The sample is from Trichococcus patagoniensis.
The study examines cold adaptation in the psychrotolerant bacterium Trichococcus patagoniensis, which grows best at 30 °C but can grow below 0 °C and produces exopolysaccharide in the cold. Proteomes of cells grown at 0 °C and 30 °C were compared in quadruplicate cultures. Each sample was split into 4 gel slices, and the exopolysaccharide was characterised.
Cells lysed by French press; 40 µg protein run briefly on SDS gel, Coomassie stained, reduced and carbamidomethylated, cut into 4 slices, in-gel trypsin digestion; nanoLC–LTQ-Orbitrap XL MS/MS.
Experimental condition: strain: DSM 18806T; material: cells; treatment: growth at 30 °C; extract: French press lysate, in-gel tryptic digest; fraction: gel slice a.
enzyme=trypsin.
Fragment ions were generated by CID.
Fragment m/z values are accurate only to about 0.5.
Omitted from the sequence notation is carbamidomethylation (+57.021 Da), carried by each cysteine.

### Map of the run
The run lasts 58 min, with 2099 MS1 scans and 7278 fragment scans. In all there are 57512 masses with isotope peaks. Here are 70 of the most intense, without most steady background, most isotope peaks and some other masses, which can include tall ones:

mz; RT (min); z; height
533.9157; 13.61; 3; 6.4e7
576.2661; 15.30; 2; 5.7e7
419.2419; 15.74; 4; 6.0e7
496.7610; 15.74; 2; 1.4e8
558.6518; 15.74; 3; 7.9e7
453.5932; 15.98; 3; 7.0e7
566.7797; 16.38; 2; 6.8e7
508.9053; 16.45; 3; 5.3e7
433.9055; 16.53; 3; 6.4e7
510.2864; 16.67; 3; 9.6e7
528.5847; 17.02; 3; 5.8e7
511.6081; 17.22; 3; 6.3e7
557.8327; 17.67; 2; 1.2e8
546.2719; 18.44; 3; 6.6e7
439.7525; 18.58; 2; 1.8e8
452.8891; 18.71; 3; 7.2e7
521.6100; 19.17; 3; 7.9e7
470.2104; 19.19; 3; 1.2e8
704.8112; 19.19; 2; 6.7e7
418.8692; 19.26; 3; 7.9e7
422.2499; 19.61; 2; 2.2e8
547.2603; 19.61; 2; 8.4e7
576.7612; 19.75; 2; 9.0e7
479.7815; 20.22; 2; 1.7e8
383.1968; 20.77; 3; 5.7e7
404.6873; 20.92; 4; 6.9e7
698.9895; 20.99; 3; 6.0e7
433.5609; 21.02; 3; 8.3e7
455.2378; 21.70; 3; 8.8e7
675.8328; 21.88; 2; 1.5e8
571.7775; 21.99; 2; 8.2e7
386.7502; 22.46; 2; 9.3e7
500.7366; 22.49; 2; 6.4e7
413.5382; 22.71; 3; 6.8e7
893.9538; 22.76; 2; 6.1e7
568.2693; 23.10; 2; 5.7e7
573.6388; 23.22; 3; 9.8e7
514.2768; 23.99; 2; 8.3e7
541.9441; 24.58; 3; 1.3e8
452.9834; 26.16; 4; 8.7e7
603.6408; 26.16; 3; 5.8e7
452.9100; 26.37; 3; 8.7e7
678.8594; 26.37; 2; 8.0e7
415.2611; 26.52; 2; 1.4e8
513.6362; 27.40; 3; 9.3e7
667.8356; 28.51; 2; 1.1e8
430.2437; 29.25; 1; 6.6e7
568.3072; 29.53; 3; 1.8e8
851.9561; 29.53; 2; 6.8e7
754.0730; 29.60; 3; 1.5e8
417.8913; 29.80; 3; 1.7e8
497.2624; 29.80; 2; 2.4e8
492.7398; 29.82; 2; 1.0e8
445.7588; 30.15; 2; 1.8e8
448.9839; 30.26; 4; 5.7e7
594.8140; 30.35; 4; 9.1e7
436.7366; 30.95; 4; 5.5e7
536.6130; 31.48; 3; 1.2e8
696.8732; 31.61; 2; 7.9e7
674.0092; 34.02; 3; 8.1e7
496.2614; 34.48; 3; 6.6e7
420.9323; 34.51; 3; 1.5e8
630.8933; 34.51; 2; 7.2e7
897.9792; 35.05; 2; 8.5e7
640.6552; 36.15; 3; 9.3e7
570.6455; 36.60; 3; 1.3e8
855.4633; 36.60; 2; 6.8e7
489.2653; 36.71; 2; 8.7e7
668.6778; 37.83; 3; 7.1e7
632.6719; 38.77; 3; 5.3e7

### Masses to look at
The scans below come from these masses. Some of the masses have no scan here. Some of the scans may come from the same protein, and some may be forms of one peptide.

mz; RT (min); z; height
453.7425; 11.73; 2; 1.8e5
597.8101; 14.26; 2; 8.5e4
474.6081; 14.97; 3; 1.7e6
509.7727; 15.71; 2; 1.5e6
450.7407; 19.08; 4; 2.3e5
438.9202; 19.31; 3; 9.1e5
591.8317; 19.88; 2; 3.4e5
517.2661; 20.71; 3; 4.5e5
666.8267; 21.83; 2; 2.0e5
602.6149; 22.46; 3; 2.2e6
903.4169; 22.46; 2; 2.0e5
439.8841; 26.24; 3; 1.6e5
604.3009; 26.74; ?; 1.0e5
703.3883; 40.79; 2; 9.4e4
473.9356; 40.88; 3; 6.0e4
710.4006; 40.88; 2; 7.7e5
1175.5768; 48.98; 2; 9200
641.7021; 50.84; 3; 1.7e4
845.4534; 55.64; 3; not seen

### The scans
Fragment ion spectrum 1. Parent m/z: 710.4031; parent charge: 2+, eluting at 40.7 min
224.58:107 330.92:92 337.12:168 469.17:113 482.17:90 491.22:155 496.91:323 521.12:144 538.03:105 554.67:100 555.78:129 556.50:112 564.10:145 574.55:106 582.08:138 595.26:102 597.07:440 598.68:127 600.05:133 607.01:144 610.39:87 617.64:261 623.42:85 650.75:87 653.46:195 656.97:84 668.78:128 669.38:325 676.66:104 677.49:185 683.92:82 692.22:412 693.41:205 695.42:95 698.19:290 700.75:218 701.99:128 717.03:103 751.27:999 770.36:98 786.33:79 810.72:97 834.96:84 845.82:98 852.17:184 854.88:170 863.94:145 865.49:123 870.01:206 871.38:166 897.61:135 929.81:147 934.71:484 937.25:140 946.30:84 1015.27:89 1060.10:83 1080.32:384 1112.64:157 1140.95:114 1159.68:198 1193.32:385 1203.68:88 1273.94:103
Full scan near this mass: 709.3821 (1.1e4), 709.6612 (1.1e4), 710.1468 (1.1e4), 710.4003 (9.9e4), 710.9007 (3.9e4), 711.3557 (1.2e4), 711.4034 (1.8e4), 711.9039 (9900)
Top candidate: IIISELPYMVNK
Estimated confidence: secure, 99%
Also possible: none close
Protein: DNA gyrase subunit A (gyrA, A0A2T5IIJ2)
Fragment matches: 491.22 -> y4, 751.27 -> y6 +PY, 1080.32 -> y9 +SEL, 1193.32 -> y10 +I, 597.07 -> y10^2+, 556.50 -> b5, 669.38 -> b6 +L, 1159.68 -> b10

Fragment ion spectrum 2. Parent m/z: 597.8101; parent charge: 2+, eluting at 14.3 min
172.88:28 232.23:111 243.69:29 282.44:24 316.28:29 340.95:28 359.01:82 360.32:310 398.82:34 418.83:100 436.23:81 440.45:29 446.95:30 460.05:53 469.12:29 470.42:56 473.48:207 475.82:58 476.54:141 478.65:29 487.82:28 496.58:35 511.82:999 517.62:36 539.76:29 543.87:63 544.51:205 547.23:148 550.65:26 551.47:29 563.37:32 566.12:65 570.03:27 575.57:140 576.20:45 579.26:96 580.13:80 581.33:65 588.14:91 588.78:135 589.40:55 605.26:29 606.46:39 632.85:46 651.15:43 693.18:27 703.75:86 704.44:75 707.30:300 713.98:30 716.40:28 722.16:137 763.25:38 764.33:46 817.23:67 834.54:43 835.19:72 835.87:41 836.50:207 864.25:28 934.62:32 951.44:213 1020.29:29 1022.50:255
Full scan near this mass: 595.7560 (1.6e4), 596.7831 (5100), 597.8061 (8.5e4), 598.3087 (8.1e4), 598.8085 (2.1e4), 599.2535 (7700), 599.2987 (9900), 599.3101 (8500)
Top candidate: TAADEYAIKGR
Estimated confidence: secure, 99%
Also possible: none close
Protein: DNA gyrase subunit A (gyrA, A0A2T5IIJ2)
Fragment matches: 232.23 -> y2 +GR, 360.32 -> y3 +K, 473.48 -> y4 +I, 544.51 -> y5 +A, 707.30 -> y6 +Y, 836.50 -> y7 +E, 418.83 -> y7^2+, 951.44 -> y8 +D, 476.54 -> y8^2+, 1022.50 -> y9 +A, 511.82 -> y9^2+, 547.23 -> y10^2+ +A, 359.01 -> b4, 651.15 -> b6 +EY, 722.16 -> b7 +A, 817.23 -> b8-18, 588.78 -> precursor-18^2+

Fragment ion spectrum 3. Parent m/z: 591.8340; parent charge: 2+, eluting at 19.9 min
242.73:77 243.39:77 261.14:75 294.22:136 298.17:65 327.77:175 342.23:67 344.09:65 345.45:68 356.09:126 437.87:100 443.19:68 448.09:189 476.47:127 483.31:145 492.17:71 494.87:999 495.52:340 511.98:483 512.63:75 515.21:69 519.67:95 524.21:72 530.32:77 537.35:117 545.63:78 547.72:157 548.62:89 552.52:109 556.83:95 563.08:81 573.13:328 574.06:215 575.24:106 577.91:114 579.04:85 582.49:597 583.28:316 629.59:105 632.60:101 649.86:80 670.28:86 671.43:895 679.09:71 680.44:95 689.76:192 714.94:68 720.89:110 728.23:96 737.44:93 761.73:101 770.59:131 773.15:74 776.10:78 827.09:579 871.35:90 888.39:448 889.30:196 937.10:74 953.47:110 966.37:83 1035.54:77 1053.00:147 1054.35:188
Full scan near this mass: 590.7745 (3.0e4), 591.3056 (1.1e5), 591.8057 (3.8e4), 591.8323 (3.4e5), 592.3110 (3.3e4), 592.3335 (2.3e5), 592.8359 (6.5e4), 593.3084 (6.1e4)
Top candidate: AGNIGVPASAVAR
Estimated confidence: secure, 99%
Also possible: none close
Protein: UDP-N-acetylmuramoylalanine--D-glutamate ligase (murD, A0A2T5IR27)
Fragment matches: 671.43 -> y7, 827.09 -> y9 +GV, 1054.35 -> y11 +NI, 242.73 -> b3 +AGN, 356.09 -> b4 +I, 511.98 -> b6 +GV, 937.10 -> b11, 582.49 -> precursor-18^2+

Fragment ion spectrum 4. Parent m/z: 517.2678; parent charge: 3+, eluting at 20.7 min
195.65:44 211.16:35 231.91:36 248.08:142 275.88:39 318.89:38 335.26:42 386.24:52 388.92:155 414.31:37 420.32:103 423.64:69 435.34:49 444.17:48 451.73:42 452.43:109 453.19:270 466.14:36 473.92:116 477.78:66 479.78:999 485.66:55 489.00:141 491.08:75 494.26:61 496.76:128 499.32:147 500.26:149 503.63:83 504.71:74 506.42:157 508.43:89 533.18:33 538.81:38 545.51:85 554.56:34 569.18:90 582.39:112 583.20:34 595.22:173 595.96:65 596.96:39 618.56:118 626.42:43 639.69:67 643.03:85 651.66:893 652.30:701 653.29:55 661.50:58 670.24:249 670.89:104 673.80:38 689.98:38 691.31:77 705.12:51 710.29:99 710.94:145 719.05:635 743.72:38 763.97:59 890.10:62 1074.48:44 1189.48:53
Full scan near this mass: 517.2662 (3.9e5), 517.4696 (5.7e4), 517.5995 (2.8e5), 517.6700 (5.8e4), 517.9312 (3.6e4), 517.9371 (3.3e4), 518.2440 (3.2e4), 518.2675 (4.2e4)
Top candidate: IPSDYRVNEIDTK
Estimated confidence: probable, 95%
Also possible: none close
Protein: asparagine synthase (glutamine-hydrolyzing) (C8U37_106129, A0A2T5IMF6)
Fragment matches: 248.08 -> y2 +TK, 569.18 -> y9^2+, 670.24 -> y11^2+ +SD, 719.05 -> y12^2+ +P, 479.78 -> y12^3+, 211.16 -> b2 +IP, 1074.48 -> b9, 651.66 -> b11^2+ +ID, 643.03 -> b11-18^2+

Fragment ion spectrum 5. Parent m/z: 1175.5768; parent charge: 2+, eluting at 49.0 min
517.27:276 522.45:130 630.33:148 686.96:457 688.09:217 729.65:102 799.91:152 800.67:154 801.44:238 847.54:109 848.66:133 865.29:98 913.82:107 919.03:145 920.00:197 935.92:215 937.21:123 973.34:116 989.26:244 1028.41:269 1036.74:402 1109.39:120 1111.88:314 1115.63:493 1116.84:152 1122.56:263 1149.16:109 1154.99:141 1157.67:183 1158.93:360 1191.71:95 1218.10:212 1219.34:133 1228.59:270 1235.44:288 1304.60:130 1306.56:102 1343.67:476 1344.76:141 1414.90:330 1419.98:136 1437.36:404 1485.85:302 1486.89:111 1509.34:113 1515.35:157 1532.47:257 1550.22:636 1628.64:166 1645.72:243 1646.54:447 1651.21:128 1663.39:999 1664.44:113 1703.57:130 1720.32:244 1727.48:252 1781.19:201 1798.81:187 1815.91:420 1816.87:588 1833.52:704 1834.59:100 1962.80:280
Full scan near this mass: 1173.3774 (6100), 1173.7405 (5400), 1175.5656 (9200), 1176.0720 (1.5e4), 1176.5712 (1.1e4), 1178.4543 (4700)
Top candidate: MFNETNQAADLSDILGIENVR
Estimated confidence: secure, 99%
Also possible: none close
Protein: asparagine synthase (glutamine-hydrolyzing) (C8U37_106129, A0A2T5IMF6)
Fragment matches: 517.27 -> y4, 630.33 -> y5 +I, 686.96 -> y6 +G, 1028.41 -> y9 +DIL, 1115.63 -> y10 +S, 1228.59 -> y11 +L, 1343.67 -> y12 +D, 1414.90 -> y13 +A, 1485.85 -> y14 +A, 1036.74 -> y19^2+, 865.29 -> b7, 1122.56 -> b10 +AAD, 1235.44 -> b11 +L, 1437.36 -> b13 +SD, 1833.52 -> b17, 1962.80 -> b18 +E, 989.26 -> b9-18, 1304.60 -> b12-18, 1532.47 -> b14-18, 1645.72 -> b15-18, 1646.54 -> b15-17, 1703.57 -> b16-17, 688.09 -> y6 isotope, 1344.76 -> y12 isotope, 1486.89 -> y14 isotope, 1834.59 -> b17 isotope

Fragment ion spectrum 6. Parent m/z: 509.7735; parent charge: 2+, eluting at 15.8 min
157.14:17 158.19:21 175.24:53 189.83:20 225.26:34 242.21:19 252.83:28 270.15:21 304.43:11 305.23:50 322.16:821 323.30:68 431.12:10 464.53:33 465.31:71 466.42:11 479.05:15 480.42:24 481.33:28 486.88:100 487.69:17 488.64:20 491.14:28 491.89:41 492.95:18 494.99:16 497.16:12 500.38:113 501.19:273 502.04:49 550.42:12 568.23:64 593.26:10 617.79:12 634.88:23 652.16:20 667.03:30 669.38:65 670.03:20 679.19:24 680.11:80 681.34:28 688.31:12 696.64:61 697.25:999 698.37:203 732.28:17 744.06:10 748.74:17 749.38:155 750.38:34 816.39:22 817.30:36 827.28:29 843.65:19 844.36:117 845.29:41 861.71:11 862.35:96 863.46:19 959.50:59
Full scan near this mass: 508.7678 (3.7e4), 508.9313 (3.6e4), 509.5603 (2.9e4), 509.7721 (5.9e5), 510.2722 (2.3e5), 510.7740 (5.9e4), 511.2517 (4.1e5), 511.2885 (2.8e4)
Top candidate: RLPNSEFR
Estimated confidence: secure, 99%
Also possible: none close
Protein: DNA gyrase subunit A (gyrA, A0A2T5IIJ2)
Fragment matches: 322.16 -> y2 +FR, 652.16 -> y5 +NSE, 749.38 -> y6 +P, 862.35 -> y7 +L, 270.15 -> b2 +RL, 481.33 -> b4 +PN, 568.23 -> b5 +S, 697.25 -> b6 +E, 844.36 -> b7 +F, 827.28 -> b7-17, 669.38 -> a6, 816.39 -> a7, 500.38 -> precursor-18^2+, 698.37 -> b6 isotope, 750.38 -> y6 isotope, 863.46 -> y7 isotope

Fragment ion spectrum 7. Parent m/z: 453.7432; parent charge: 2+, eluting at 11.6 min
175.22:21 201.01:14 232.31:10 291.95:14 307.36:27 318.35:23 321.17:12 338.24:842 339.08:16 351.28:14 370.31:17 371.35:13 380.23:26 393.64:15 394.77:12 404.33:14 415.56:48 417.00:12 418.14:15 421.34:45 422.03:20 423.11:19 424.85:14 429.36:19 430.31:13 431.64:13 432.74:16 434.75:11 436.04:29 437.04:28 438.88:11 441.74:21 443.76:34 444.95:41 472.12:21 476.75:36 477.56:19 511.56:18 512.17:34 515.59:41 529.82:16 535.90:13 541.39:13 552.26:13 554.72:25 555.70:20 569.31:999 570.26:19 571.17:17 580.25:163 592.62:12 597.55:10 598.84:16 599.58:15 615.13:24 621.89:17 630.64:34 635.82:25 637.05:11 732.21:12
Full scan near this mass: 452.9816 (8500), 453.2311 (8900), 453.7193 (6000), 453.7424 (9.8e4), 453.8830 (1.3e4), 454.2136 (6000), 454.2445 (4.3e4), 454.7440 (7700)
Top candidate: RIPSDYR
Estimated confidence: favoured, 70%
Also possible: none close
Protein: asparagine synthase (glutamine-hydrolyzing) (C8U37_106129, A0A2T5IMF6), if the peptide is right
Fragment matches: 175.22 -> y1 +R, 338.24 -> y2 +Y, 569.31 -> b5, 444.95 -> precursor-18^2+, 570.26 -> b5 isotope

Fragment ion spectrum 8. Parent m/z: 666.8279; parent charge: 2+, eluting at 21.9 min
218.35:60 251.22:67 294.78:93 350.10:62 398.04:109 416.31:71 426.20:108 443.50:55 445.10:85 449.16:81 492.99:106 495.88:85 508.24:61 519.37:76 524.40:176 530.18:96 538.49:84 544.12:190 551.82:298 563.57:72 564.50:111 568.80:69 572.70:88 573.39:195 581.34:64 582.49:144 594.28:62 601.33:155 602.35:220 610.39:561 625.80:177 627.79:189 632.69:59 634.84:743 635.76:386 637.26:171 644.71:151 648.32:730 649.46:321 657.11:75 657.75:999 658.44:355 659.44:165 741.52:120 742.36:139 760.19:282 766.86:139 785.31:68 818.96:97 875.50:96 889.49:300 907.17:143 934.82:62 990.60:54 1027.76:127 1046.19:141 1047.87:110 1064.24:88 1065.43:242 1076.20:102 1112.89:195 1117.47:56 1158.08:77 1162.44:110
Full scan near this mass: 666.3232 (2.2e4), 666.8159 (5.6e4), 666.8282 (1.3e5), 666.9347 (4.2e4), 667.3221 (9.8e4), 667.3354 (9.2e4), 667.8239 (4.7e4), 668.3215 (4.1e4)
Top candidate: unidentified

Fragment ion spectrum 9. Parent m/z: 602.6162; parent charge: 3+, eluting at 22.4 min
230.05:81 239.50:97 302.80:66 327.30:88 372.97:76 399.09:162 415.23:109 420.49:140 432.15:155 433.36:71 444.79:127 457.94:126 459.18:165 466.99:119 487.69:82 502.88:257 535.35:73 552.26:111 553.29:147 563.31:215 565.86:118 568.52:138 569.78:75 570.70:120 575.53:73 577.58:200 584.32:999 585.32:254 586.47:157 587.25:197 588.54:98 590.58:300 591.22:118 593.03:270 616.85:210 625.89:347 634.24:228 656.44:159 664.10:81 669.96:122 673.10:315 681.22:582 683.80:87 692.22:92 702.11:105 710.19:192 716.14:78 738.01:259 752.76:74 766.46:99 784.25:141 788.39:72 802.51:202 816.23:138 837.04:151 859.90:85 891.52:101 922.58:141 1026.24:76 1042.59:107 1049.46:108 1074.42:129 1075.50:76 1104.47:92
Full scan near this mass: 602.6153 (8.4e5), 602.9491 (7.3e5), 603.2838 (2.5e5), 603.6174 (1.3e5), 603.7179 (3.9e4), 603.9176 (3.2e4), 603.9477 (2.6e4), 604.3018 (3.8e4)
Top candidate: SDEIEKINDQAMEQR
Estimated confidence: secure, 99%
Also possible: none close
Protein: DNA gyrase subunit A (gyrA, A0A2T5IIJ2)
Fragment matches: 432.15 -> y3 +EQR, 563.31 -> y4 +M, 634.24 -> y5 +A, 1104.47 -> y9, 616.85 -> y10^2+ +K, 681.22 -> y11^2+ +E, 738.01 -> y12^2+ +I, 802.51 -> y13^2+ +E, 535.35 -> y13^3+, 859.90 -> y14^2+ +D, 702.11 -> b6, 752.76 -> b13^2+, 816.23 -> b14^2+ +Q

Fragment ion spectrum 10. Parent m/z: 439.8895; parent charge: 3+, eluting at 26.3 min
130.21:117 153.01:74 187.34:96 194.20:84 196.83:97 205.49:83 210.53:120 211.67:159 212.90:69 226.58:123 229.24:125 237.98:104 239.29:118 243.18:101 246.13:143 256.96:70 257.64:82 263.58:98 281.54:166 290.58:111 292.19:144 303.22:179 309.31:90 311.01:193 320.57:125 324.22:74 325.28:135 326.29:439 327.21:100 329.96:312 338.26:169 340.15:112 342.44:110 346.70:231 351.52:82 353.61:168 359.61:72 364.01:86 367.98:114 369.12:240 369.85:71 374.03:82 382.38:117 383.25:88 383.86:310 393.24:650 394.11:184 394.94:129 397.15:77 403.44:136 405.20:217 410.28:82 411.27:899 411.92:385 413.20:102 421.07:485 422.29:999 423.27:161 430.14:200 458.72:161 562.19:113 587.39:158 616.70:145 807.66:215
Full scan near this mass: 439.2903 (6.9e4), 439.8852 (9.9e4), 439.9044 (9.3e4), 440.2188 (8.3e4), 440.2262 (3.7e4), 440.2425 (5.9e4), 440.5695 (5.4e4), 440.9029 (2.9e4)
Top candidate: no reliable match

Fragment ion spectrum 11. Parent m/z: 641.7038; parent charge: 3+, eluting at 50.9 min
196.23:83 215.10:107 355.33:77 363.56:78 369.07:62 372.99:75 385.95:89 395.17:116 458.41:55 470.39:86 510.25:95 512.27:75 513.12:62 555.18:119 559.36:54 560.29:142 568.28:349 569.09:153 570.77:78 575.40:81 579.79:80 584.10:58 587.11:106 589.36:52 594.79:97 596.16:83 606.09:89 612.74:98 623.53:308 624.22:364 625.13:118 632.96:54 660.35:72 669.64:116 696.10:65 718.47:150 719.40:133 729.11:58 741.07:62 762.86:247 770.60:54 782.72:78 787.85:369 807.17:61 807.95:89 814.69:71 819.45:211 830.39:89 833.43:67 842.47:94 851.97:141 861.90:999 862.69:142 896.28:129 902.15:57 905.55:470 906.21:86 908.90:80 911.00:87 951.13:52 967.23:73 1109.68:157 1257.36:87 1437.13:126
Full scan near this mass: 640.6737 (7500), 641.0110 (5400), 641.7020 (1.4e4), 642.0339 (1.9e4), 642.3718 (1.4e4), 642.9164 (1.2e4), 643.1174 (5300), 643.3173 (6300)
Top candidate: LSGTQVIDAAHILSLIGSK
Estimated confidence: secure, 99%
Also possible: none close
Protein: Type I restriction enzyme endonuclease subunit (C8U37_11129, A0A2T5IJC6)
Fragment matches: 830.39 -> y8, 1109.68 -> y11 +AAH, 555.18 -> y11^2+, 612.74 -> y12^2+ +D, 669.64 -> y13^2+ +I, 833.43 -> y16^2+ +TQV, 861.90 -> y17^2+ +G, 575.40 -> y17^3+, 905.55 -> y18^2+ +S, 568.28 -> b6-18, 594.79 -> b12-18^2+, 807.95 -> b16-18^2+, 569.09 -> b6-18 isotope

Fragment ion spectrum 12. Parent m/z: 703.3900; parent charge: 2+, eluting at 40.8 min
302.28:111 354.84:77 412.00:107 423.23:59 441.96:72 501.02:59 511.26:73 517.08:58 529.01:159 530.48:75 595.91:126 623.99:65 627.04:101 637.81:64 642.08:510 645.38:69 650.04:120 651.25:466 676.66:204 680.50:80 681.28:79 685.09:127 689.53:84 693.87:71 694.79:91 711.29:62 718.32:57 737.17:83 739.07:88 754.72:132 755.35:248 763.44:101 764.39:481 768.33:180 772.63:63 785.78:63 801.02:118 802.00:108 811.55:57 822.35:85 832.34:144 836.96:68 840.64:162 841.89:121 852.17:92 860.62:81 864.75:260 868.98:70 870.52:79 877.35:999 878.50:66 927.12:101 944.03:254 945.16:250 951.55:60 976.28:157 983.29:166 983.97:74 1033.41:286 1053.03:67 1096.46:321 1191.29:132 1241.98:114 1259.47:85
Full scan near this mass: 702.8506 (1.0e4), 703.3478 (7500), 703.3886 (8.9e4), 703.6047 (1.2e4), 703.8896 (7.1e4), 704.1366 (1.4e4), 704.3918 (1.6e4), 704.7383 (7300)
Top candidate: DVSAGVILNNLYK
Estimated confidence: secure, 99%
Also possible: none close
Protein: DNA gyrase subunit A (gyrA, A0A2T5IIJ2)
Fragment matches: 423.23 -> y3 +LYK, 651.25 -> y5 +NN, 764.39 -> y6 +L, 877.35 -> y7 +I, 976.28 -> y8 +V, 1033.41 -> y9 +G, 517.08 -> y9^2+, 1191.29 -> y11 +SA, 529.01 -> b6, 642.08 -> b7 +I, 755.35 -> b8 +L, 983.29 -> b10 +NN, 1096.46 -> b11 +L, 1259.47 -> b12 +Y, 354.84 -> b4-18, 412.00 -> b5-18, 511.26 -> b6-18, 737.17 -> b8-18, 852.17 -> b9-17, 501.02 -> a6, 878.50 -> y7 isotope

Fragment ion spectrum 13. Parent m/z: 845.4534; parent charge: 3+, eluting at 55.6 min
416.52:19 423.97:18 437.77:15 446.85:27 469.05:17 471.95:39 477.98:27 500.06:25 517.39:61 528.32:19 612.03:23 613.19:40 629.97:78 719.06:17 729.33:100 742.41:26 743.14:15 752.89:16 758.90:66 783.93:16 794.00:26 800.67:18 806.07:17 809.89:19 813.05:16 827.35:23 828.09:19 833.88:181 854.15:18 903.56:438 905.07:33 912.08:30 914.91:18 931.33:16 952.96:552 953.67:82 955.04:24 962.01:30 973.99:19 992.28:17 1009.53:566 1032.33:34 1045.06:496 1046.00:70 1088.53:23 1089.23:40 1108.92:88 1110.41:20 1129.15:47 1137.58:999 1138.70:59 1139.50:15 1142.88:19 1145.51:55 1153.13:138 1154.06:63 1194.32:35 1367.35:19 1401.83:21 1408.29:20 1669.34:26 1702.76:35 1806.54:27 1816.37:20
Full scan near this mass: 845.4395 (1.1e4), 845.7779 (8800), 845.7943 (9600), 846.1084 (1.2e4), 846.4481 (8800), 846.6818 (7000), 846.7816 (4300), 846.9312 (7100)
Top candidate: FIGQAIVWDEEEAVDILKPAYK
Estimated confidence: probable, 90%
Also possible: none close
Protein: asparagine synthase (glutamine-hydrolyzing) (C8U37_106129, A0A2T5IMF6)
Fragment matches: 903.56 -> y15^2+, 952.96 -> y16^2+ +V, 1009.53 -> y17^2+ +I, 1045.06 -> y18^2+ +A, 1108.92 -> y19^2+ +Q, 1137.58 -> y20^2+ +G, 758.90 -> y20^3+, 1194.32 -> y21^2+ +I, 517.39 -> b5, 729.33 -> b7 +IV, 1702.76 -> b15, 500.06 -> b5-17, 613.19 -> b6-17

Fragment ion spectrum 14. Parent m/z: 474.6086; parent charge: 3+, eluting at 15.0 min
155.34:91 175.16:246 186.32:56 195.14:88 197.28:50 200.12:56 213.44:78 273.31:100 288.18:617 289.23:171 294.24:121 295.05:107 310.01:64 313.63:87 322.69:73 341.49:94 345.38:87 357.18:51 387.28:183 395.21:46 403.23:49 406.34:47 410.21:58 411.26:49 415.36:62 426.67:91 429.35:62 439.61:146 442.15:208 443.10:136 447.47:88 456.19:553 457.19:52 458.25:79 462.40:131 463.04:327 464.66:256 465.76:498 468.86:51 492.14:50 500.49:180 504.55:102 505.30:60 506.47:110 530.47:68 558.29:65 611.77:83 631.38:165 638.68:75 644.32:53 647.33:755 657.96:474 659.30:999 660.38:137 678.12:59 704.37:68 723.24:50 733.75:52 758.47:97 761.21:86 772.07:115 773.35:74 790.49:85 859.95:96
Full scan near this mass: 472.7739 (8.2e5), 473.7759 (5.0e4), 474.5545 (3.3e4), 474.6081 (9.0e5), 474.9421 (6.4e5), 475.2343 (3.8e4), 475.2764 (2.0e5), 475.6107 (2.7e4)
Top candidate: KAYETGKGSIIVR
Estimated confidence: secure, 99%
Also possible: none close
Protein: DNA gyrase subunit A (gyrA, A0A2T5IIJ2)
Fragment matches: 175.16 -> y1 +R, 387.28 -> y3 +IV, 500.49 -> y4 +I, 294.24 -> y5^2+ +S, 644.32 -> y6 +G, 322.69 -> y6^2+, 415.36 -> y8^2+ +GK, 465.76 -> y9^2+ +T, 530.47 -> y10^2+ +E, 611.77 -> y11^2+ +Y, 647.33 -> y12^2+ +A, 200.12 -> b2 +KA, 492.14 -> b4 +YE

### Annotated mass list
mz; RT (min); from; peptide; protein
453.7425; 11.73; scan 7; RIPSDYR (uncertain); asparagine synthase (glutamine-hydrolyzing) (A0A2T5IMF6), if the peptide is right
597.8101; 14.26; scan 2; TAADEYAIKGR; gyrA
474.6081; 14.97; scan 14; KAYETGKGSIIVR; gyrA
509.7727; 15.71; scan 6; RLPNSEFR; gyrA
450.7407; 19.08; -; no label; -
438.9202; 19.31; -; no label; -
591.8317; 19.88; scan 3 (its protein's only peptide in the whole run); AGNIGVPASAVAR; murD (rests on one peptide)
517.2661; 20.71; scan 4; IPSDYRVNEIDTK; asparagine synthase (glutamine-hydrolyzing) (A0A2T5IMF6)
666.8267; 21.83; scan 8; no label; -
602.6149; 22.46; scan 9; SDEIEKINDQAMEQR; gyrA
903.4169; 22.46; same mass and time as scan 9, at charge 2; SDEIEKINDQAMEQR; gyrA
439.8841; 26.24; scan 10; no label; -
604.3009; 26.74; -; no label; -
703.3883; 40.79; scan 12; DVSAGVILNNLYK; gyrA
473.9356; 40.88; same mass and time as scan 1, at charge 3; IIISELPYMVNK; gyrA
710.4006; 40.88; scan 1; IIISELPYMVNK; gyrA
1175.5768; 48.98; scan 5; MFNETNQAADLSDILGIENVR; asparagine synthase (glutamine-hydrolyzing) (A0A2T5IMF6)
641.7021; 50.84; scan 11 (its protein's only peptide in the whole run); LSGTQVIDAAHILSLIGSK; Type I restriction enzyme endonuclease subunit (A0A2T5IJC6) (rests on one peptide)
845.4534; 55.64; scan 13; FIGQAIVWDEEEAVDILKPAYK; asparagine synthase (glutamine-hydrolyzing) (A0A2T5IMF6)

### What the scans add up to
- Scans 1, 2, 6, 9, 12 and 14: 6 peptides of DNA gyrase subunit A (gyrA, A0A2T5IIJ2). These scans cover residues 2-16, 236-248, 263-274, 314-326, 522-529 and 728-738 of its 875 residues.
- Scans 4, 5 and 13: 3 peptides of asparagine synthase (glutamine-hydrolyzing) (C8U37_106129, A0A2T5IMF6). These scans cover residues 292-312, 420-441 and 510-522 of its 625 residues. Scan 7 may belong here too.